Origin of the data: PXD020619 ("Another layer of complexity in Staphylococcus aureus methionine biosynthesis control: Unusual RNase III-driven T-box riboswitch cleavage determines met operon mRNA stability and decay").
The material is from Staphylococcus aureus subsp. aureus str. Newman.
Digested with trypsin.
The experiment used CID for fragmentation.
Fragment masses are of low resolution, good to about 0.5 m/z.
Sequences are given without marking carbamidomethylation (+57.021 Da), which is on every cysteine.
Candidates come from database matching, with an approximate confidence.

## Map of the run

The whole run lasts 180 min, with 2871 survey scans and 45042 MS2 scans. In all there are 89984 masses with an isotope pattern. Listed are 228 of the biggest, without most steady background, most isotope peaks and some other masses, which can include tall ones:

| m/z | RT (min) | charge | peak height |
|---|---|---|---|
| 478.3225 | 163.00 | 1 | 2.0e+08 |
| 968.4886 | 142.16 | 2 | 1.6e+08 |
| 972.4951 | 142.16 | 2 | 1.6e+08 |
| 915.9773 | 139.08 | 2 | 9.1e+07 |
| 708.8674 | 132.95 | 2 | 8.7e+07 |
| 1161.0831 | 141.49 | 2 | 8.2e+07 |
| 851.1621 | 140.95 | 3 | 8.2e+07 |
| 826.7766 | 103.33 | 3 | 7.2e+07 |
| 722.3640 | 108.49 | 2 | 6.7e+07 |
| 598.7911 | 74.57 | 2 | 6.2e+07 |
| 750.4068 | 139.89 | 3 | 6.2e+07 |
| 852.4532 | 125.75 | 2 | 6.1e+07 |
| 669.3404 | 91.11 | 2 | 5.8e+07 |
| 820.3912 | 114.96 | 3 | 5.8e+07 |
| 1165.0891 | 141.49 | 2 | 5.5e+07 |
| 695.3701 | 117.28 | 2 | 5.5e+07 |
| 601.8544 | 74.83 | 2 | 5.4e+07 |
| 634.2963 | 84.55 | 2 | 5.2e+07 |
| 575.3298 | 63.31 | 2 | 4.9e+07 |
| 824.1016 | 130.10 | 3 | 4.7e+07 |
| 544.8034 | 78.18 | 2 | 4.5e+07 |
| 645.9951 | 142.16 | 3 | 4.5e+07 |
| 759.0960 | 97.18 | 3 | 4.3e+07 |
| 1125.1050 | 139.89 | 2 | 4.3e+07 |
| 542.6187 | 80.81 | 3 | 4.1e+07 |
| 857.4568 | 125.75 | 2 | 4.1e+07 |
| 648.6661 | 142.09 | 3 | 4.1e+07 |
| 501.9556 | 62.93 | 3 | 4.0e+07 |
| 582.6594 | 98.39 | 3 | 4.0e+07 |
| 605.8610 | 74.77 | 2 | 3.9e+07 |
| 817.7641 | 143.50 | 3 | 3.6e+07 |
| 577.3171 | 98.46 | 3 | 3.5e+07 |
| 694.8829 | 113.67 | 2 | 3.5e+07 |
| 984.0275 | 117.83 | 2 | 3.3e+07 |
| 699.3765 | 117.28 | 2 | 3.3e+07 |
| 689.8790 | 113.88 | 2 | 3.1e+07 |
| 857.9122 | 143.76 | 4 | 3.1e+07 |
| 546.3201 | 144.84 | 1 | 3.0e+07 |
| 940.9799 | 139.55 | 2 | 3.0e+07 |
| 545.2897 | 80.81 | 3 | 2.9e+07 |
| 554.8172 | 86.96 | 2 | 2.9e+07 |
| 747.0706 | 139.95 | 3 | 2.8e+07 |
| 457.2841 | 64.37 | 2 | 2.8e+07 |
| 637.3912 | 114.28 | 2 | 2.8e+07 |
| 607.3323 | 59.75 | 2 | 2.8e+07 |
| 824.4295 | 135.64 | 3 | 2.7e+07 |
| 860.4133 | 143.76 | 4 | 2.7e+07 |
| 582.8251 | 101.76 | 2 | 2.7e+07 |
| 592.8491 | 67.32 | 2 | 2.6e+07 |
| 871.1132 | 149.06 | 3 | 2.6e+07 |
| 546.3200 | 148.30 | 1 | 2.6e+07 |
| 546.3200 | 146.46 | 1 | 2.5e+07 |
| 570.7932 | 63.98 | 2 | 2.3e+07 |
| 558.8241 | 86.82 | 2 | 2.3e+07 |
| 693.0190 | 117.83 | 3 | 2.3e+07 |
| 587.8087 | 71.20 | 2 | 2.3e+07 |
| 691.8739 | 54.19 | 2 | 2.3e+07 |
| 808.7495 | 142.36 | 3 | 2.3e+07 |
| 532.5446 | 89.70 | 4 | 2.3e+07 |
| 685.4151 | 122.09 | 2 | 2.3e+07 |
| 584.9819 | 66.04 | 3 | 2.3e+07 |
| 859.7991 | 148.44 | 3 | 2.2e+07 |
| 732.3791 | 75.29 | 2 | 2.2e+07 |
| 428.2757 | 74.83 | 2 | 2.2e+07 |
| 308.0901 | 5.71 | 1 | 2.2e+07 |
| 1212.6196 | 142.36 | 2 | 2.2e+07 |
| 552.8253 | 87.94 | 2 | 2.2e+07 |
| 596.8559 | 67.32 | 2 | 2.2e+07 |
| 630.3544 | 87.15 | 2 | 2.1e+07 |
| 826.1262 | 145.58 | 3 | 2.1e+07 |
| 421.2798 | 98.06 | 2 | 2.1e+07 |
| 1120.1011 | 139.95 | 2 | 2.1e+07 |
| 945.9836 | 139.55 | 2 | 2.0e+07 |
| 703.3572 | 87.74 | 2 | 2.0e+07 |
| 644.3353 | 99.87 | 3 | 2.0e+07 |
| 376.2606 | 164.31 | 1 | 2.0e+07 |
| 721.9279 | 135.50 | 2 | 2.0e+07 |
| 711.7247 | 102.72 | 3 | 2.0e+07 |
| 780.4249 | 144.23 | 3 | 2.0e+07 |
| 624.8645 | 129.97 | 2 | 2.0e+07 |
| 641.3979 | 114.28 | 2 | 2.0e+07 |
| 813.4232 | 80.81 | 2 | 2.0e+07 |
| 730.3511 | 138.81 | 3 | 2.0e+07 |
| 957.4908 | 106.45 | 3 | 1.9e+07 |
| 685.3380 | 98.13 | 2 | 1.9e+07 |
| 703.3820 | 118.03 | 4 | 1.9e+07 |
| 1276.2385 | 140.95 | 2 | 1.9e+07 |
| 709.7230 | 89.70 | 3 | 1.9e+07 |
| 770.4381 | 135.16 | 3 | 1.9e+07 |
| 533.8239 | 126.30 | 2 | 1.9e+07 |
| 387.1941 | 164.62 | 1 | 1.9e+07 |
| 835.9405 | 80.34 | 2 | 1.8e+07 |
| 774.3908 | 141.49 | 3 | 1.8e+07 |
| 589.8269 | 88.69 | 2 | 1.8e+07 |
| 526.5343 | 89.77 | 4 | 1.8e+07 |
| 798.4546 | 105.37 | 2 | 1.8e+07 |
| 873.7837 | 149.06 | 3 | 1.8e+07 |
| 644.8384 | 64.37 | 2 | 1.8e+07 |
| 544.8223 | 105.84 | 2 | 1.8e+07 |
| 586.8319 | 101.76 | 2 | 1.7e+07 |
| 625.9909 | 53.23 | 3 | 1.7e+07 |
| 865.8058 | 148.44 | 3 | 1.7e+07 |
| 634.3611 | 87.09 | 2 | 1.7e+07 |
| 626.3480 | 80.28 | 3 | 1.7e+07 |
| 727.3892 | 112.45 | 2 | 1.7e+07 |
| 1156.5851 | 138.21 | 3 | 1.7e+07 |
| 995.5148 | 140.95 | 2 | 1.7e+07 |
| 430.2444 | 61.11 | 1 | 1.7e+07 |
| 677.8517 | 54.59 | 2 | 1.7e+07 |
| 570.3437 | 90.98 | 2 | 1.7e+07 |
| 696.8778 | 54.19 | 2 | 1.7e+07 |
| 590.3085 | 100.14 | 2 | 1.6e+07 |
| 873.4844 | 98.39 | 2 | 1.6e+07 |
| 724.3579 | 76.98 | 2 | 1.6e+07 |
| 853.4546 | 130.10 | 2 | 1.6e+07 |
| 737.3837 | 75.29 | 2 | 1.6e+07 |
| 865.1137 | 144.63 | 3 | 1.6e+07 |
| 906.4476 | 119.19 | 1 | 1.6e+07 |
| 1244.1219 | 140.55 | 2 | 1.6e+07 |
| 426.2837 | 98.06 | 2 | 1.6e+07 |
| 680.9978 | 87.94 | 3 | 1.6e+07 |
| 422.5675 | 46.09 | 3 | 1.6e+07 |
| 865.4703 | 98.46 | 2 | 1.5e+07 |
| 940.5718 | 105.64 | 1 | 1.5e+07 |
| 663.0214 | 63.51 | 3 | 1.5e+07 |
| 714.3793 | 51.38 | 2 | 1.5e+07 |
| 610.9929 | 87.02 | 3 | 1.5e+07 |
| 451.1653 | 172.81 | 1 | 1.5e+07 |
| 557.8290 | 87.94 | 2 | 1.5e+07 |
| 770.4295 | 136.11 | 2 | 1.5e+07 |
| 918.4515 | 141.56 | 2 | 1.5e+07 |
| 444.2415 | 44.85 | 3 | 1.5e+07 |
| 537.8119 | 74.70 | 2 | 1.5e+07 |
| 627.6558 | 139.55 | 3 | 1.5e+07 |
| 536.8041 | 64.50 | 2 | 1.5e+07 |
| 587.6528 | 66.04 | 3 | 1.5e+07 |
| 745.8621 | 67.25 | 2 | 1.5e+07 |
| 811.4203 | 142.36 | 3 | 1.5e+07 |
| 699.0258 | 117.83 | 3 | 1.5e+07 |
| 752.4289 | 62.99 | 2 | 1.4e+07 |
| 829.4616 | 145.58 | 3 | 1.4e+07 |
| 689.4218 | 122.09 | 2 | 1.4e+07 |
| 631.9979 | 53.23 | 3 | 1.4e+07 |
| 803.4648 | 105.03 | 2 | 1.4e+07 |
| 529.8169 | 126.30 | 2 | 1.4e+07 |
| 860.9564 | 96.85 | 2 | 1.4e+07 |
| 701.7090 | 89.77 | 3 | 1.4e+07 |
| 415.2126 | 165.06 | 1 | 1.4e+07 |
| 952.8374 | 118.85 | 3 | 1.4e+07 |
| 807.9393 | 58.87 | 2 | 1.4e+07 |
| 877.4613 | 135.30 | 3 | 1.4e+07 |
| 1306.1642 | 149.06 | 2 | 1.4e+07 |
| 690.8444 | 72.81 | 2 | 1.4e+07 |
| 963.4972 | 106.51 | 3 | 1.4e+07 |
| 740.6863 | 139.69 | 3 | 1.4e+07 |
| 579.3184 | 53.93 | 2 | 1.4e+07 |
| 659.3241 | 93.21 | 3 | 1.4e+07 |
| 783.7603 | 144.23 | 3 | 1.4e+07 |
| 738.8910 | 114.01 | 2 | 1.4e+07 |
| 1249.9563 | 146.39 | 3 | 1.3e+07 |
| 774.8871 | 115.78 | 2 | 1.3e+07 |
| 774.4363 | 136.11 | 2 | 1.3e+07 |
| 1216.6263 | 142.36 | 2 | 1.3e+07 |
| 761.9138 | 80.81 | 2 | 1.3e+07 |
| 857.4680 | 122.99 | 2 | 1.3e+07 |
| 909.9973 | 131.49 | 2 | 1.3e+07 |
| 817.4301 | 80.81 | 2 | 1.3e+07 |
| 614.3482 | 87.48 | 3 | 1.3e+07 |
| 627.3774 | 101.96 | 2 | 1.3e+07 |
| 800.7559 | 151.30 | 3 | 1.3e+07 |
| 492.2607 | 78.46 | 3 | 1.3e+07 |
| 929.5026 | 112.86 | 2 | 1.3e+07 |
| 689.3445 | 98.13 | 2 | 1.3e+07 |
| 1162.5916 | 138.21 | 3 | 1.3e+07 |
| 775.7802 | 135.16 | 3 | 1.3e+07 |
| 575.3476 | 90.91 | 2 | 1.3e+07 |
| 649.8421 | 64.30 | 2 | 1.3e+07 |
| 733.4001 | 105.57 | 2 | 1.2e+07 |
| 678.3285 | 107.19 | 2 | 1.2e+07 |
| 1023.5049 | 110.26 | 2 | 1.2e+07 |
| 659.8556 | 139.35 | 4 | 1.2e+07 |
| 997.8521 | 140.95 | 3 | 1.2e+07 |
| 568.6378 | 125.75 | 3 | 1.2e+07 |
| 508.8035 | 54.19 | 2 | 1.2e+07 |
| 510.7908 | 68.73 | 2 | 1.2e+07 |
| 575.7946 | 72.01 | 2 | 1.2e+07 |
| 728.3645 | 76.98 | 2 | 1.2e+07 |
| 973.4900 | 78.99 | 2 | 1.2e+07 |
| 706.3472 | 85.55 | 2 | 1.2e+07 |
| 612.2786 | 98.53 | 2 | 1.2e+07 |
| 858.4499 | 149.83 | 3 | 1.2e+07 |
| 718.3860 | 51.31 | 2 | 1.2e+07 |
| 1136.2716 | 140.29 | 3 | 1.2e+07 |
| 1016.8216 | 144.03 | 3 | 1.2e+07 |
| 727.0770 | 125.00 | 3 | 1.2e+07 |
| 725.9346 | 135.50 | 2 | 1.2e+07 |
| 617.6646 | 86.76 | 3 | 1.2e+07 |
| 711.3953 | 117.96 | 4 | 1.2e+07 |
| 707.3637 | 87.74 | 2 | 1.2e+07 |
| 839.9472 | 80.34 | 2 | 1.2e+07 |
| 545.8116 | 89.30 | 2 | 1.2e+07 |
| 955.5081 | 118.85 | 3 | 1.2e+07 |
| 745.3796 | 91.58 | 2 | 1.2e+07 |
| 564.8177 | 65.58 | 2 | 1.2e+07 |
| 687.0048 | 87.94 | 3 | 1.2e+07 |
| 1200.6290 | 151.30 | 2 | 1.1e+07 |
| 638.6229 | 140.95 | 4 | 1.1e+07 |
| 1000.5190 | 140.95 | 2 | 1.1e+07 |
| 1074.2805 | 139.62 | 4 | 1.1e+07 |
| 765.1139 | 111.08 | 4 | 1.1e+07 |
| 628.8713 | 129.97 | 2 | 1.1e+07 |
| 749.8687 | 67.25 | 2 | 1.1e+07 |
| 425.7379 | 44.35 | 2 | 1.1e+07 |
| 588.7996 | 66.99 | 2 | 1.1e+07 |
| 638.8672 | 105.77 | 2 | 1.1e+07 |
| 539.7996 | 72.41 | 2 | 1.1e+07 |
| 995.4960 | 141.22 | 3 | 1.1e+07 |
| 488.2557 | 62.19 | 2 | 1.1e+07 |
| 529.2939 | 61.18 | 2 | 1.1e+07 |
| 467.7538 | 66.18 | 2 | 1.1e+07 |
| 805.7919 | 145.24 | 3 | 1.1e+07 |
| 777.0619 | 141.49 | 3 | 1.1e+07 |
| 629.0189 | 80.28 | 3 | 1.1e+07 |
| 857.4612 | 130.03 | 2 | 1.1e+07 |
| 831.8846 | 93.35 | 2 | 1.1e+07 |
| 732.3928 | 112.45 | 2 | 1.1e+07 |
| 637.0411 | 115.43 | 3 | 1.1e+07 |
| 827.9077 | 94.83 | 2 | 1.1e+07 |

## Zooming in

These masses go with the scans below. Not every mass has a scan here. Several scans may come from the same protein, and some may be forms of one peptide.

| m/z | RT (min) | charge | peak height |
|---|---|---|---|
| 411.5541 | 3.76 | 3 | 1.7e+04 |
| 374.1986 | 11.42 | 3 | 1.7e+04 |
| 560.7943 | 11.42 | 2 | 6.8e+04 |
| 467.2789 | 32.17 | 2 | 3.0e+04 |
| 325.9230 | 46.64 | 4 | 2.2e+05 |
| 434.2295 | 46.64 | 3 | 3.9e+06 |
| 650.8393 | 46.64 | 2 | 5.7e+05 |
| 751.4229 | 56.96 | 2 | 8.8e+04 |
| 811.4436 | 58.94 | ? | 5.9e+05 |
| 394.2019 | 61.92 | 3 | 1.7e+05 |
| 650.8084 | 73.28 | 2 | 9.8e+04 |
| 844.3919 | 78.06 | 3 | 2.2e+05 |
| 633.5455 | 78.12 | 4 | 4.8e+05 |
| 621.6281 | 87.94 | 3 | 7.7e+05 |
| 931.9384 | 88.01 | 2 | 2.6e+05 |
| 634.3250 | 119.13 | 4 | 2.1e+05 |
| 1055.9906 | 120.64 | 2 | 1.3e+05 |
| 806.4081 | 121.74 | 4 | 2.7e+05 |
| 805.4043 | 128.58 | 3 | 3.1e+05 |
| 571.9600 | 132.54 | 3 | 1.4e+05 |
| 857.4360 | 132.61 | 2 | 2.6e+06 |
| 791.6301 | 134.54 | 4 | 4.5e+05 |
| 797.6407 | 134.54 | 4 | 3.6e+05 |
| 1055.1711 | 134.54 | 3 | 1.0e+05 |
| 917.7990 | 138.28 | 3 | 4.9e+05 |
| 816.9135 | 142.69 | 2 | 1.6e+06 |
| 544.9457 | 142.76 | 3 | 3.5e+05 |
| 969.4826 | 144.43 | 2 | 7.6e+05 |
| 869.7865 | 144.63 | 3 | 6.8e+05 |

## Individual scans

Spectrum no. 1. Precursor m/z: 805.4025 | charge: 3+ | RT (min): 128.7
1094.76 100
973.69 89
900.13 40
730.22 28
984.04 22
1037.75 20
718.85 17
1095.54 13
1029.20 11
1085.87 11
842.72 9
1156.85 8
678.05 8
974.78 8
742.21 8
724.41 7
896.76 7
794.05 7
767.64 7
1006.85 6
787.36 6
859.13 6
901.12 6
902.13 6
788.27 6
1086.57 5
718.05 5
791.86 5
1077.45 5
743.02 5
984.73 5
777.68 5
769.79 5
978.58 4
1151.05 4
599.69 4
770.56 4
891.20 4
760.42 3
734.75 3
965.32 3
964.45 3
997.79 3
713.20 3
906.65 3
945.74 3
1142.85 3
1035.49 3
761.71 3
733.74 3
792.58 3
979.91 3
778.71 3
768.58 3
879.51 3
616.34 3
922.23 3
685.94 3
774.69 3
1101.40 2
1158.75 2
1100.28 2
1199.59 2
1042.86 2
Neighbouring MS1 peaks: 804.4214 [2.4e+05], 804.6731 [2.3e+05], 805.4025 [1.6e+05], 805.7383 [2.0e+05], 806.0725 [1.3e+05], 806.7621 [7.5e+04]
Identified fragments:
1035.49	y9
678.05	y12++ +GVY
842.72	y15++ +TVE
900.13	y16++ +D
973.69	y17++ +F
1037.75	y18++ +Q
1094.76	y19++ +N
730.22	y19+++
616.34	b5
1085.87	y19-H2O++ or y19-NH3++
Sequence: LLNQFDTVEGVYEHLDEISGK(+8.01)
How sure: near certain

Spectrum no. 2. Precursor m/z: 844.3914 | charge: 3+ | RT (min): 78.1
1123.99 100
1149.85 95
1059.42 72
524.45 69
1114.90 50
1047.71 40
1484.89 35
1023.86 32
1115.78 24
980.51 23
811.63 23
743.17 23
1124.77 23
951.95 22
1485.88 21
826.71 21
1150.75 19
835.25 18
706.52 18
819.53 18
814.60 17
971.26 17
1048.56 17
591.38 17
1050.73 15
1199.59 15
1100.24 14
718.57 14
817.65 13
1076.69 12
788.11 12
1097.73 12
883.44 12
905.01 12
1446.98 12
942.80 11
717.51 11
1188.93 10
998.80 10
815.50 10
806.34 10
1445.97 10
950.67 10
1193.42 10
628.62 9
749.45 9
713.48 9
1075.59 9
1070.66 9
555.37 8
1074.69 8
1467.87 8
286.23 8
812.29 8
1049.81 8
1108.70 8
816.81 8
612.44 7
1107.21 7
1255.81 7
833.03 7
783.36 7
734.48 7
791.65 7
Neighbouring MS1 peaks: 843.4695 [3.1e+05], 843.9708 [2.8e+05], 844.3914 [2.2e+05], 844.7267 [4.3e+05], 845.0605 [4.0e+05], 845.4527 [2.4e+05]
Identified fragments:
591.38	y5
706.52	y6 +D
819.53	y7 +I
950.67	y8 +M
1047.71	y9 +P
524.45	y9++
826.71	y14++
1023.86	y18++
1059.42	y19++ +A
1123.99	y20++ +E
811.63	y21+++ +W
286.23	b2 +VW
1108.70	b10
1255.81	b11 +F
628.62	b11++
1484.89	b13 +ND
743.17	b13++
791.65	b14++ +P
1149.85	b20++
1193.42	b21++ +S
817.65	y14-H2O++
942.80	y16-H2O++
1114.90	y20-H2O++
612.44	b6-H2O
749.45	b7-H2O
971.26	b17++ or y17-H2O++
1048.56	y9 isotope
1485.88	b13 isotope
Sequence: VWEASGHLNNFNDPMIDNKDSK
How sure: near certain

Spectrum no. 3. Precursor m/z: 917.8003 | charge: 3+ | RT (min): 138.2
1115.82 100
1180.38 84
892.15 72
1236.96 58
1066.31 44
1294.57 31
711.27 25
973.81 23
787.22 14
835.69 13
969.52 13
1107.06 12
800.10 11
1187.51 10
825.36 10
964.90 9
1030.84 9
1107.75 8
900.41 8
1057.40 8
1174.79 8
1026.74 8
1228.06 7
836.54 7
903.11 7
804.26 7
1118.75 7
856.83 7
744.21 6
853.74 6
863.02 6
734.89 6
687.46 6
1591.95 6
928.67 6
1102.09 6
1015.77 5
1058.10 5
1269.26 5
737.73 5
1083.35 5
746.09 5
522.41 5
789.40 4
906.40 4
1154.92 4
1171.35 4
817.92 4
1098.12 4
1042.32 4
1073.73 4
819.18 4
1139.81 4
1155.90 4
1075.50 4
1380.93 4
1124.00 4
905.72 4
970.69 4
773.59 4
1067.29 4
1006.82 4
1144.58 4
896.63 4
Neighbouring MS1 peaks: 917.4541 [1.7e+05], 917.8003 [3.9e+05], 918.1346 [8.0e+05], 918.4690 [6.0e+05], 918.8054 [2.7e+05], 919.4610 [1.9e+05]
Identified fragments:
522.41	y4
969.52	y8
1269.26	y21++
928.67	b8
800.10	b13++
835.69	b14++ +A
892.15	b15++ +I
973.81	b16++ +Y
1030.84	b17++ +N
1066.31	b18++ +A
711.27	b18+++
1115.82	b19++ +V
1180.38	b20++ +E
787.22	b20+++
1236.96	b21++ +L
789.40	y7-NH3
964.90	b16-H2O++ or b16-NH3++
1107.06	b19-NH3++ or b19-H2O++
970.69	y8 isotope
Sequence: TIIDKLEDEREQQAIYNAVELNF
How sure: near certain

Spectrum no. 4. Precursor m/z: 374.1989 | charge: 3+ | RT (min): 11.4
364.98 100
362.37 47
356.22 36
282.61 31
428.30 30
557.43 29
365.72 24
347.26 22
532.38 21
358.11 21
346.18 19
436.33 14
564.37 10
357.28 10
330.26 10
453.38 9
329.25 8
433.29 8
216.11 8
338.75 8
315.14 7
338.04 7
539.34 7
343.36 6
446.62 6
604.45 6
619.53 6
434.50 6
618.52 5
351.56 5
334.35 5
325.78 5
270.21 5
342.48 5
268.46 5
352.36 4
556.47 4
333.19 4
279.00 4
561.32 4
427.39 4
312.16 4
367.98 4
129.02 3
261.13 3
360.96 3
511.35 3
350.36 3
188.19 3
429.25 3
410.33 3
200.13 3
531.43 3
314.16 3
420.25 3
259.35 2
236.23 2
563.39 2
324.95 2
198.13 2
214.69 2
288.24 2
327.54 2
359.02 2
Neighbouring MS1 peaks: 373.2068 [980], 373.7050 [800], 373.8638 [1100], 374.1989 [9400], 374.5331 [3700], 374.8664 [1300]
Identified fragments:
428.30	y4
557.43	y5 +E
236.23	b2 +K(+8.01)V
436.33	b4 +EA
564.37	b5 +Q
282.61	b5++
347.26	b6++ or b3-H2O
429.25	y4 isotope
Sequence: K(+8.01)VEAQEGSEK(+8.01)
How sure: very likely

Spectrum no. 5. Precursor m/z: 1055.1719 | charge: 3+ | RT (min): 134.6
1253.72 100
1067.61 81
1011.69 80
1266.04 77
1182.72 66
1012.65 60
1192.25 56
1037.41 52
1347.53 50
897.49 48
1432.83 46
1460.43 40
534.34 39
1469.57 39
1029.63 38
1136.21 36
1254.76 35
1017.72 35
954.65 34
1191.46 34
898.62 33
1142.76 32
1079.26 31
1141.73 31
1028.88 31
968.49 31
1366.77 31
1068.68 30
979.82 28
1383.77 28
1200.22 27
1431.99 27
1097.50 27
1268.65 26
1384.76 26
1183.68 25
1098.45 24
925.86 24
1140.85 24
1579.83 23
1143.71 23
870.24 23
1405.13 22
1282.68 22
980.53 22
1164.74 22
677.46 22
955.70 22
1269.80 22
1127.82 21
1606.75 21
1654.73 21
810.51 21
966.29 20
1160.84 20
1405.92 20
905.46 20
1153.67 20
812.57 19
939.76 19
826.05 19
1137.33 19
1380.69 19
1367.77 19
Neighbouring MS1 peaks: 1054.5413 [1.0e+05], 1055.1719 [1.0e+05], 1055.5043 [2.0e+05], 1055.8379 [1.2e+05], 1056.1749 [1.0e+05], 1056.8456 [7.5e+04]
Identified fragments:
534.34	y4
810.51	y6 +FE
897.49	y7 +S
1067.61	y9 +GL
1182.72	y10 +D
1253.72	y11 +A
1366.77	y12 +I
1028.88	y18++
1136.21	y20++ +DV
1200.22	y21++ +Q
1266.04	y22++ +M
1347.53	y23++ +Y
1405.13	y24++ +D
1469.57	y25++ +E
979.82	y25+++
1017.72	y26+++ +I
826.05	b14++
980.53	a8
898.62	y7 isotope
1068.68	y9 isotope
1183.68	y10 isotope
1254.76	y11 isotope
1367.77	y12 isotope
Sequence: LIEDYMQDVKGDENFIADGLSFEQMKK
How sure: near certain

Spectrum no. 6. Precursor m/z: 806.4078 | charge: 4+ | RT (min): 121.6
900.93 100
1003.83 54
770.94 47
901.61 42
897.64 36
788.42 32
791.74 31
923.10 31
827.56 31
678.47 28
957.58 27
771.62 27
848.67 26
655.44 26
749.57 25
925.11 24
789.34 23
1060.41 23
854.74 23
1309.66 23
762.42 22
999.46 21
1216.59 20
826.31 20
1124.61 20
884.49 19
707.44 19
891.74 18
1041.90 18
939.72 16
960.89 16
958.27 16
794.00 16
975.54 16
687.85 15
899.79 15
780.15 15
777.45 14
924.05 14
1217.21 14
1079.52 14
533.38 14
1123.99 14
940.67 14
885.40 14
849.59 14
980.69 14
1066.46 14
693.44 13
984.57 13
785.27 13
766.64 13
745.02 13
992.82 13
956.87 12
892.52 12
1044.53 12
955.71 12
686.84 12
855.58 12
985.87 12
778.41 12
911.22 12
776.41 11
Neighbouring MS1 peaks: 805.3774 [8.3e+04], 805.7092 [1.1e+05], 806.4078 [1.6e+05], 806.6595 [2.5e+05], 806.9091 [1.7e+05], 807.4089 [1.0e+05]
Identified fragments:
678.47	y5
791.74	y6 +I
848.67	y7 +G
770.94	y13++
827.56	y14++ +L
900.93	y15++ +F
957.58	y16++ +I
897.64	y23+++
533.38	b5
1066.46	b10
1309.66	b12 +NE
925.11	b16++
1079.52	y18++ or b19-H2O++
849.59	y7 isotope
Sequence: TFQGVTEDSTNEIFLR(+10.01)PETAQGIFVNYK(+8.01)
How sure: very likely

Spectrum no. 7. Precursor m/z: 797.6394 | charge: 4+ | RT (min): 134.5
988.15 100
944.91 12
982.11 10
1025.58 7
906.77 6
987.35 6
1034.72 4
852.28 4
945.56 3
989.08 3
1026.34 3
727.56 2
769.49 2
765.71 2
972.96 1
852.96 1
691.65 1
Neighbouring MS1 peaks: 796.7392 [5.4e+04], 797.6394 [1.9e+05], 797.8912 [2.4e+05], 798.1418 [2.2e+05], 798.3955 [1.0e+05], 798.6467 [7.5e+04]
Identified fragments:
727.56	y19+++
852.28	y22+++ +MQD
988.15	y25+++ +EDY
1025.58	y26+++ +I
982.11	y25-H2O+++
944.91	y16++ or y24+++
Sequence: LIEDYMQDVK(+8.01)GDENFIADGLSFEQMK(+8.01)K(+8.01)
How sure: very likely

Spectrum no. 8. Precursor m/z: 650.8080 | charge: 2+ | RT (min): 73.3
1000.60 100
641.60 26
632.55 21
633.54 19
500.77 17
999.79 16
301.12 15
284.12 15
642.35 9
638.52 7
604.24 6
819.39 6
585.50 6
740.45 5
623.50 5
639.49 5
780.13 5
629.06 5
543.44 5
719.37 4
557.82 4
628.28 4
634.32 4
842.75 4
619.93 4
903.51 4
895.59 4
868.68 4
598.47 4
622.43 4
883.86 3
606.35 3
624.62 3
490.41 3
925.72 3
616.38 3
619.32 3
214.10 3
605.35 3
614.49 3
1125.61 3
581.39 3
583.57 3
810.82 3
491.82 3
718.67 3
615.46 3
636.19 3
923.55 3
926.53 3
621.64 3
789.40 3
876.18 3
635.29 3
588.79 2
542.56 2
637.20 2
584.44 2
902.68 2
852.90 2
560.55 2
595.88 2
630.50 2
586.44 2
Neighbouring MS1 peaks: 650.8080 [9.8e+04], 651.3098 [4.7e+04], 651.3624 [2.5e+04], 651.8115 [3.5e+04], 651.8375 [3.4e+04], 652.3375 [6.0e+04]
Identified fragments:
490.41	y4
740.45	y6 +SY
903.51	y7 +Y
1000.60	y8 +P
500.77	y8++
301.12	b2 +WN
284.12	b2-NH3
543.44	b4-H2O
641.60	precursor-H2O++
Sequence: WNPYSYTYAK(+8.01)
How sure: near certain

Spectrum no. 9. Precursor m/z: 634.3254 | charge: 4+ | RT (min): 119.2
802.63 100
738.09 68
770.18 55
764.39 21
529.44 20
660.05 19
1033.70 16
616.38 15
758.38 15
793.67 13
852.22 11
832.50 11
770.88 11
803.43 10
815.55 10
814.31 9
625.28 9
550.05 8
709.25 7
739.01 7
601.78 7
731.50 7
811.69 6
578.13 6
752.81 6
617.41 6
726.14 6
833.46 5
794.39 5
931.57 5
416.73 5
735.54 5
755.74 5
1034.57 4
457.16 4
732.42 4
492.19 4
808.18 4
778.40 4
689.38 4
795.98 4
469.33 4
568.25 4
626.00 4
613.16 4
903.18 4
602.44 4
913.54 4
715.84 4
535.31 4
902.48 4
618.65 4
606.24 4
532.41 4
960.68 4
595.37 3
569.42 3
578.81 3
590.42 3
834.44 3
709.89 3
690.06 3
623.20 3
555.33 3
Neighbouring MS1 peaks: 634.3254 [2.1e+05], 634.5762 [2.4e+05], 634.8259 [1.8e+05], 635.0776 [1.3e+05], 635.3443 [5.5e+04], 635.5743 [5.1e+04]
Relative to scan 1, this peptide measures about 120.09 Da heavier. Recurring here: scan 1's b5. Shifted by that mass, divided by the ion's charge: that scan's y12++ to 738.09 (y13++ here), y17++ to 1033.70 (y18++ here), y19+++ to 770.18 (y20+++ here).
Identified fragments:
532.41	y5
660.05	y11++
738.09	y13++ +GV
802.63	y14++ +E
852.22	y15++ +V
1033.70	y18++ +FDT
770.18	y20+++ +NQ
469.33	b4
616.38	b5 +F
731.50	b6 +D
832.50	b7 +T
931.57	b8 +V
758.38	y7-H2O
793.67	y14-H2O++
814.31	b14-H2O++ or b7-H2O
617.41	b5 isotope
833.46	b7 isotope
Sequence: LLNQFDTVEGVYEHLDEISGKK
How sure: near certain

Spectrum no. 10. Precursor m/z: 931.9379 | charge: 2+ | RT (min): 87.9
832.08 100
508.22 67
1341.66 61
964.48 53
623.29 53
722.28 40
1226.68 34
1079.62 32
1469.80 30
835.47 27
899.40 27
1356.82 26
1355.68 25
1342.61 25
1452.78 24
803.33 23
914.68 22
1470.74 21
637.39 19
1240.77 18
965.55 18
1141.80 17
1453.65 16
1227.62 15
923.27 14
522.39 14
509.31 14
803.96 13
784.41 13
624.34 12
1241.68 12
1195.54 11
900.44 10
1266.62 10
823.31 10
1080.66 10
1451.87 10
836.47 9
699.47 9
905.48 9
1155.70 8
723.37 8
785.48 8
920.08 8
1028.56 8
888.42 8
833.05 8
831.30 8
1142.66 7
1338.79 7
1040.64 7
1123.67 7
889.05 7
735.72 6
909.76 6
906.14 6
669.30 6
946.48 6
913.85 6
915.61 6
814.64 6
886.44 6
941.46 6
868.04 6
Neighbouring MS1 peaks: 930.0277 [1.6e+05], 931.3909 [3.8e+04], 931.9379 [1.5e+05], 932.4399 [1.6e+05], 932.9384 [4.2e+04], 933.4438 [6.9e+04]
Identified fragments:
508.22	y3 +YCR(+10.01)
623.29	y4 +D
722.28	y5 +V
835.47	y6 +I
964.48	y7 +E
1079.62	y8 +D
1226.68	y9 +F
1341.66	y10 +D
1469.80	y11 +Q
803.33	y12++ +K(+8.01)
832.08	y13++ +G
888.42	y14++ +I
522.39	b5
637.39	b6 +D
784.41	b7 +F
899.40	b8 +D
1028.56	b9 +E
1141.80	b10 +I
1240.77	b11 +V
1355.68	b12 +D
946.48	y7-H2O
1123.67	b10-H2O
1338.79	b12-NH3
923.27	precursor-H2O++
509.31	y3 isotope
624.34	y4 isotope
723.37	y5 isotope
785.48	b7 isotope
836.47	y6 isotope
900.44	b8 isotope
965.55	y7 isotope
1080.66	y8 isotope
1142.66	b10 isotope
1227.62	y9 isotope
1241.68	b11 isotope
1342.61	y10 isotope
1356.82	b12 isotope
1470.74	y11 isotope
Sequence: SIGK(+8.01)QDFDEIVDYCR(+10.01)
How sure: near certain

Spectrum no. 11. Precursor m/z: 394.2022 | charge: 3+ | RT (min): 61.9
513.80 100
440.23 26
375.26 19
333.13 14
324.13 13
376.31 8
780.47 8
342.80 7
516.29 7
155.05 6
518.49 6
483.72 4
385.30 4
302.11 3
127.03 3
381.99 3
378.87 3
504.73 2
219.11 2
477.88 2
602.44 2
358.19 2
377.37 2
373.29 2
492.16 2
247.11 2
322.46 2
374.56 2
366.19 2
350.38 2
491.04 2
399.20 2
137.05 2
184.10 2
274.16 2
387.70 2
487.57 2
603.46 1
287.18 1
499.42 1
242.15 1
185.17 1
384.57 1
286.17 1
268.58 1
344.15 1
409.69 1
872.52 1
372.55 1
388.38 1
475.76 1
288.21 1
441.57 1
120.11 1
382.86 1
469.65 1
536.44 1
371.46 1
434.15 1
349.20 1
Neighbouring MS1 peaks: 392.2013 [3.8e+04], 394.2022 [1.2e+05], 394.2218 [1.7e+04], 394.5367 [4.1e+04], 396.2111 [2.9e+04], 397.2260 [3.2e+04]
Identified fragments:
333.13	y5++
780.47	y6 +D
440.23	y7++ +V
375.26	y9+++ +PF
302.11	b3 +GPF
516.29	b5 +VD
324.13	y5-H2O++
127.03	a2
373.29	a4
513.80	y8++ or b9++
Sequence: GPFVDEHLMK(+8.01)
How sure: near certain

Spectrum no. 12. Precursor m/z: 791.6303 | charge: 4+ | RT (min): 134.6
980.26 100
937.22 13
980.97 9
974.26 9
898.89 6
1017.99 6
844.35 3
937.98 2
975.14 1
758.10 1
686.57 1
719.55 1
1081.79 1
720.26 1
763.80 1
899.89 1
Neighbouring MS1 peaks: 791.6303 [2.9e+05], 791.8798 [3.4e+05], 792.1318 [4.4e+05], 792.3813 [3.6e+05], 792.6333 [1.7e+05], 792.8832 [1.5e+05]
Identified fragments:
844.35	y22+++
980.26	y25+++ +EDY
974.26	y25-NH3+++ or y25-H2O+++
Sequence: LIEDYMQDVKGDENFIADGLSFEQMKK
How sure: very likely

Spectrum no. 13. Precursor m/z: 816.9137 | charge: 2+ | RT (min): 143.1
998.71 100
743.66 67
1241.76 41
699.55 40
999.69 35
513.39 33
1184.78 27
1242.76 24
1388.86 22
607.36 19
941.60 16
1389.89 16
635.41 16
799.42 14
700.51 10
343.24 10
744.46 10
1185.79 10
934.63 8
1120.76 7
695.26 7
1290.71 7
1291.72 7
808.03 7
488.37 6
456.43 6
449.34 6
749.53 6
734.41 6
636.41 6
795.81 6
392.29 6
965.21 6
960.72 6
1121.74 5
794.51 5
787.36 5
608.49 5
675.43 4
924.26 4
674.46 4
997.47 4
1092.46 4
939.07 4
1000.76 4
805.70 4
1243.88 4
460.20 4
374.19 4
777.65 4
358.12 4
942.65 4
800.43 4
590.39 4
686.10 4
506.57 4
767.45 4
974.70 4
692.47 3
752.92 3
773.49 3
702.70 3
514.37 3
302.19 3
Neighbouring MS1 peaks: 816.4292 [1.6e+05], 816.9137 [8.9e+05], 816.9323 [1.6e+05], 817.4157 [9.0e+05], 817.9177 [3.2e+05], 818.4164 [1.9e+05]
Identified fragments:
343.24	y3 +ASR(+10.01)
456.43	y4 +I
513.39	y5 +G
699.55	y6 +W
941.60	y8 +EL
998.71	y9 +G
1184.78	y10 +W
1241.76	y11 +G
1388.86	y12 +F
743.66	y13++ +P
392.29	b3 +FPF
449.34	b4 +G
635.41	b5 +W
692.47	b6 +G
934.63	b8 +EL
1120.76	b9 +W
1290.71	b11 +GI
794.51	y7-H2O
674.46	b6-H2O
607.36	a5
808.03	precursor-H2O++
514.37	y5 isotope
636.41	b5 isotope
700.51	y6 isotope
942.65	y8 isotope
999.69	y9 isotope
1121.74	b9 isotope
1185.79	y10 isotope
1242.76	y11 isotope
1291.72	b11 isotope
1389.89	y12 isotope
Sequence: FPFGWGELWGIASR(+10.01)
How sure: near certain

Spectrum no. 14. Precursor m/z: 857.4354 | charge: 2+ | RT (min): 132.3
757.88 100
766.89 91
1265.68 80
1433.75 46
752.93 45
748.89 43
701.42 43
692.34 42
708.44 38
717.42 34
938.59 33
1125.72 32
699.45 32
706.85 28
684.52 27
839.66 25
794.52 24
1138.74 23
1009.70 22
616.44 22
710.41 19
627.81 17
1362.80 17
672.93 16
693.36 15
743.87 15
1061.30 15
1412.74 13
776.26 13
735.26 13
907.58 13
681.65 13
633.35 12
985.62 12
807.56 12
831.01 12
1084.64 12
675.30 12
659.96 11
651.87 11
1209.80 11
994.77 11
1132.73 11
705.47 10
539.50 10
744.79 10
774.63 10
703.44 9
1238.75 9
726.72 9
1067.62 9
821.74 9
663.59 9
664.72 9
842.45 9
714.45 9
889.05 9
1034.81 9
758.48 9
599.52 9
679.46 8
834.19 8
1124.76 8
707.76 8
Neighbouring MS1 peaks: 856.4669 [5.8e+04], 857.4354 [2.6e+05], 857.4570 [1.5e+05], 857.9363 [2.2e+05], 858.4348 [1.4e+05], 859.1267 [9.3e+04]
Identified fragments:
794.52	y7
907.58	y8 +I
1265.68	y11 +PNF
633.35	y11++
1412.74	y12 +F
807.56	b7
1362.80	b12
1433.75	b13 +A
717.42	b13++
766.89	b14++ +V
Sequence: STIFPNFIGHTFAVY
How sure: near certain

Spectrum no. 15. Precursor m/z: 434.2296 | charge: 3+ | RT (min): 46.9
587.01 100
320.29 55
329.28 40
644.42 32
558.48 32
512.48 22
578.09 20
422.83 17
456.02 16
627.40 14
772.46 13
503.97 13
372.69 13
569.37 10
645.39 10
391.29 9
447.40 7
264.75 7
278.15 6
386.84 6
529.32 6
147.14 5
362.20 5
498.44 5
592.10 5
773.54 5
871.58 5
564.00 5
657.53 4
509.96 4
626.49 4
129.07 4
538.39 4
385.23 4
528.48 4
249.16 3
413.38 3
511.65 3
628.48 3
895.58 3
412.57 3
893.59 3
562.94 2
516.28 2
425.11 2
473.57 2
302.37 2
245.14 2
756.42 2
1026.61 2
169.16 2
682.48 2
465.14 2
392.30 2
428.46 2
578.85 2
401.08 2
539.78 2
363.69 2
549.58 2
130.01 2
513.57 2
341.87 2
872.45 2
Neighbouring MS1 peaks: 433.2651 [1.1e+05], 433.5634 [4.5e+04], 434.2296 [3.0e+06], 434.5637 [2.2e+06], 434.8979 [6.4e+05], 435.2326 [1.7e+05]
Identified fragments:
147.14	y1 +K
278.15	y2 +M
391.29	y3 +L
528.48	y4 +H
264.75	y4++
329.28	y5++ +E
772.46	y6 +D
386.84	y6++
871.58	y7 +V
509.96	y8++ +F
558.48	y9++ +P
372.69	y9+++
587.01	y10++ +G
529.32	b5
644.42	b6 +D
456.02	b8++ +EH
512.48	b9++ +L
320.29	y5-H2O++
627.40	b6-NH3
756.42	b7-NH3
578.09	b10++ or y10-H2O++
392.30	y3 isotope
628.48	b6-NH3 isotope
645.39	b6 isotope
872.45	y7 isotope
Sequence: KGPFVDEHLMK
How sure: near certain

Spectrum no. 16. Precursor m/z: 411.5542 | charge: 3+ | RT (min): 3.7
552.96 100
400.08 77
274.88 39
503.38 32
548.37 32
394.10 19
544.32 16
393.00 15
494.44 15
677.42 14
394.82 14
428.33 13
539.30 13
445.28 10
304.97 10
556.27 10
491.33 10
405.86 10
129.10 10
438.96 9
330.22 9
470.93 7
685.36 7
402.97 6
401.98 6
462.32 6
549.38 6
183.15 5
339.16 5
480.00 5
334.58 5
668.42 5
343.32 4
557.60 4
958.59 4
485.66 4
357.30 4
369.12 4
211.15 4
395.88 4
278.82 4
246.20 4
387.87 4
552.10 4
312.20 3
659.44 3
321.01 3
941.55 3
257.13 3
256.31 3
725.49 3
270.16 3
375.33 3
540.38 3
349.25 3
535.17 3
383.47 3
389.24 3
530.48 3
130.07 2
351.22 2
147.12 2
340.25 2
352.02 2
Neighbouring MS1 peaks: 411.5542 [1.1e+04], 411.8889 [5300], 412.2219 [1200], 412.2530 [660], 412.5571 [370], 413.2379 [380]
Identified fragments:
147.12	y1 +K
491.33	y4 +SEK
246.20	y4++
548.37	y5 +G
274.88	y5++
677.42	y6 +E
438.96	y8++ +AQ
503.38	y9++ +E
552.96	y10++ +V
357.30	b3 +KVE
428.33	b4 +A
556.27	b5 +Q
278.82	b5++
685.36	b6 +E
343.32	b6++
958.59	b9 +GSE
129.10	y1-H2O
494.44	y9-H2O++
211.15	b2-NH3
539.30	b5-NH3
405.86	precursor-H2O+++
540.38	b5-NH3 isotope
549.38	y5 isotope
Sequence: KVEAQEGSEKK
How sure: near certain

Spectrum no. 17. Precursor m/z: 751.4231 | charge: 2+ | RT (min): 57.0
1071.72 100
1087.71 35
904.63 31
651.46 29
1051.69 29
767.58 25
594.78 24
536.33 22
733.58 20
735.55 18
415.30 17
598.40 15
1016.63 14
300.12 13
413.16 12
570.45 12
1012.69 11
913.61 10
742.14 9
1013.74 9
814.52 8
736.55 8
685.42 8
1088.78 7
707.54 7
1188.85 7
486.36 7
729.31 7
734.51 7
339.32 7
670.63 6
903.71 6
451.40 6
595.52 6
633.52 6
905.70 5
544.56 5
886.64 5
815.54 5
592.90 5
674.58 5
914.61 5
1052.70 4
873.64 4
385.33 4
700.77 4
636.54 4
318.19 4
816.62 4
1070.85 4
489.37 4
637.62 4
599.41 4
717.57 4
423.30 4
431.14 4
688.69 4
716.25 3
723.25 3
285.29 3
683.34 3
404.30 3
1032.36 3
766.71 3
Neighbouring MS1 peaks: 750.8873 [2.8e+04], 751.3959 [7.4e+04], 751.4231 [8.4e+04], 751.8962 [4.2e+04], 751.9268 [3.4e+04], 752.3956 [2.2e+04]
Identified fragments:
318.19	y2 +YK(+8.01)
415.30	y3 +P
486.36	y4 +A
599.41	y5 +L
670.63	y6 +A
767.58	y7 +P
904.63	y8 +H
1051.69	y9 +F
1188.85	y10 +H
594.78	y10++
651.46	y11++ +L
451.40	b4
598.40	b5 +F
735.55	b6 +H
903.71	b8 +PA
1016.63	b9 +L
1087.71	b10 +A
717.57	b6-H2O
814.52	b7-H2O
423.30	a4
570.45	a5
707.54	a6
736.55	b6 isotope
815.54	b7-H2O isotope
905.70	y8 isotope
1052.70	y9 isotope
1088.78	b10 isotope
Sequence: TVLHFHPALAPYK(+8.01)
How sure: near certain

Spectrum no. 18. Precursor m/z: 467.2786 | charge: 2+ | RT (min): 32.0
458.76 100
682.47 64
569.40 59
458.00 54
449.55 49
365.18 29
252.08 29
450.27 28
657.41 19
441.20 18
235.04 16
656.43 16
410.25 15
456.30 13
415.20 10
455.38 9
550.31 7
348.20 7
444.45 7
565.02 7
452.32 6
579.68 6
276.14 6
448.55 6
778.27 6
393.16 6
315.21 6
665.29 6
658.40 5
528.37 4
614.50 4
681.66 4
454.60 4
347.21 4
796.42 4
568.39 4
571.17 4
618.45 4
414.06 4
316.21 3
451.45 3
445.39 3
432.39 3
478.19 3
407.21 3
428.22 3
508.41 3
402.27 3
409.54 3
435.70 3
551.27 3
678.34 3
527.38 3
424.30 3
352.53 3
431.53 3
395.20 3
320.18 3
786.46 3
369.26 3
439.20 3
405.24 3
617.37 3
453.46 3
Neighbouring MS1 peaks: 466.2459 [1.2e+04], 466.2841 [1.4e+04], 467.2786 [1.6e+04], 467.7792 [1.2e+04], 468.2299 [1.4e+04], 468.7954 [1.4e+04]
Identified fragments:
369.26	y3 +IAR(+10.01)
456.30	y4 +S
569.40	y5 +I
682.47	y6 +I
410.25	y7++ +H
252.08	b2 +NH
365.18	b3 +I
478.19	b4 +I
678.34	b6 +SI
235.04	b2-NH3
347.21	b3-H2O
348.20	b3-NH3
450.27	a4
458.76	precursor-H2O++
Sequence: NHIISIAR(+10.01)
How sure: near certain

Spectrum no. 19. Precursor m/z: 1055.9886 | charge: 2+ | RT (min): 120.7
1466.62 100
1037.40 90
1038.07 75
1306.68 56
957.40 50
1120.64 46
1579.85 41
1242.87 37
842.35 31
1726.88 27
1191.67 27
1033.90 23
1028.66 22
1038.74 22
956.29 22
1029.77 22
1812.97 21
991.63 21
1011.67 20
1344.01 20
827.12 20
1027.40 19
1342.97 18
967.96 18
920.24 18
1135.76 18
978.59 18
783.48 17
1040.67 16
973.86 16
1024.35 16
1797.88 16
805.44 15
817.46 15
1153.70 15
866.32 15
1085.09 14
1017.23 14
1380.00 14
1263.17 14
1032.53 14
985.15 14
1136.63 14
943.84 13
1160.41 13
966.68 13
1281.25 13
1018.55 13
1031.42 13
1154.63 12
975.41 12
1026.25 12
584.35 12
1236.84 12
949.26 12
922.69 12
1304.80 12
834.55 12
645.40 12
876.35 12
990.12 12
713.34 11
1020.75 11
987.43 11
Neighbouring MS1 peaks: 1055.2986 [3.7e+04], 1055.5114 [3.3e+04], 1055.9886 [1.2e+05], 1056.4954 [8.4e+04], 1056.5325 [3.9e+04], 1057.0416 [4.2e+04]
Identified fragments:
584.35	y6
713.34	y7 +E
842.35	y8 +E
957.40	y9 +D
1120.64	y10 +Y
1191.67	y11 +A
1306.68	y12 +D
1466.62	y13 +C
1579.85	y14 +L
1726.88	y15 +F
1797.88	y16 +A
956.29	y17++ +L
805.44	b7
991.63	b9 +DA
1812.97	b16
Sequence: VTLAFLCDAYDEEGVEGSK(+8.01)
How sure: near certain

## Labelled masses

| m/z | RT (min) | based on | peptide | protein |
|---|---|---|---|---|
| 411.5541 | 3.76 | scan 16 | KVEAQEGSEKK | rpsS |
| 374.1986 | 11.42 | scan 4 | K(+8.01)VEAQEGSEK(+8.01) | rpsS |
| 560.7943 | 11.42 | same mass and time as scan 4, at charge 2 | K(+8.01)VEAQEGSEK(+8.01) | rpsS |
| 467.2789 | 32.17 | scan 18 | NHIISIAR(+10.01) | Uncharacterized protein (A0A0H3K768) |
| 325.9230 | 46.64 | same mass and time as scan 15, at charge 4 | KGPFVDEHLMK | rpsS |
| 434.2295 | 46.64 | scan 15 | KGPFVDEHLMK | rpsS |
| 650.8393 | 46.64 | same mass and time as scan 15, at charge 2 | KGPFVDEHLMK | rpsS |
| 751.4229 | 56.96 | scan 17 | TVLHFHPALAPYK(+8.01) | glyQS |
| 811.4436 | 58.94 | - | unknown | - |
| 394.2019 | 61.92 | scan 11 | GPFVDEHLMK(+8.01) | rpsS |
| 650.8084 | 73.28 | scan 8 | WNPYSYTYAK(+8.01) | Uncharacterized protein (A0A0H3K768) |
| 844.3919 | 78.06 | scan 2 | VWEASGHLNNFNDPMIDNKDSK | glyQS |
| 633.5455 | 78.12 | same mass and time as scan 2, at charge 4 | VWEASGHLNNFNDPMIDNKDSK | glyQS |
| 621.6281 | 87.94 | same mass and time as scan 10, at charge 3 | SIGK(+8.01)QDFDEIVDYCR(+10.01) | Haloacid dehalogenase-like hydrolase (A0A0H3K7X2) |
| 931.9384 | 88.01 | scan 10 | SIGK(+8.01)QDFDEIVDYCR(+10.01) | Haloacid dehalogenase-like hydrolase (A0A0H3K7X2) |
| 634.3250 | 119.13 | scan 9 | LLNQFDTVEGVYEHLDEISGKK | polA |
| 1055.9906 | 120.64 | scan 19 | VTLAFLCDAYDEEGVEGSK(+8.01) | glyQS |
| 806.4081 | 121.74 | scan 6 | TFQGVTEDSTNEIFLR(+10.01)PETAQGIFVNYK(+8.01) | glyQS |
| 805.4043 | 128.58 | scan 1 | LLNQFDTVEGVYEHLDEISGK(+8.01) | polA |
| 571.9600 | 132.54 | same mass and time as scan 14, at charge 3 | STIFPNFIGHTFAVY | rpsS |
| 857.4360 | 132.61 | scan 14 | STIFPNFIGHTFAVY | rpsS |
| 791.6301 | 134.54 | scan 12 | LIEDYMQDVKGDENFIADGLSFEQMKK | glyQS |
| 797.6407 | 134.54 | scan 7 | LIEDYMQDVK(+8.01)GDENFIADGLSFEQMK(+8.01)K(+8.01) | glyQS |
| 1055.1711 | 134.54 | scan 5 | LIEDYMQDVKGDENFIADGLSFEQMKK | glyQS |
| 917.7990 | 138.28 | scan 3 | TIIDKLEDEREQQAIYNAVELNF | SAV1409 |
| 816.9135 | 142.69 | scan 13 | FPFGWGELWGIASR(+10.01) | glyQS |
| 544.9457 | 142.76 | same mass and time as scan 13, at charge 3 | FPFGWGELWGIASR(+10.01) | glyQS |
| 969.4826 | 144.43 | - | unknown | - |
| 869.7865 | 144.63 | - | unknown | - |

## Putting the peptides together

- Scans 1 and 9: 2 peptides of DNA polymerase I (polA, A0A0H3K8Y7). These scans cover residues 204-225 of its 876 residues.
- Scans 2, 5, 6, 7, 12, 13, 17 and 19: 6 peptides of Glycine--tRNA ligase (glyQS, A6QHA8). These scans cover residues 73-94, 102-128, 157-184, 284-297, 338-356 and 360-372 of its 463 residues.
- Scans 4, 11, 14, 15 and 16: 5 peptides of Small ribosomal subunit protein uS19 (rpsS, A6QJ88). These scans cover residues 7-28 and 38-52 of its 92 residues.
- Scans 8 and 18: 2 peptides of Uncharacterized protein (NWMN_0526, A0A0H3K768). These scans cover residues 41-50 and 318-325 of its 490 residues.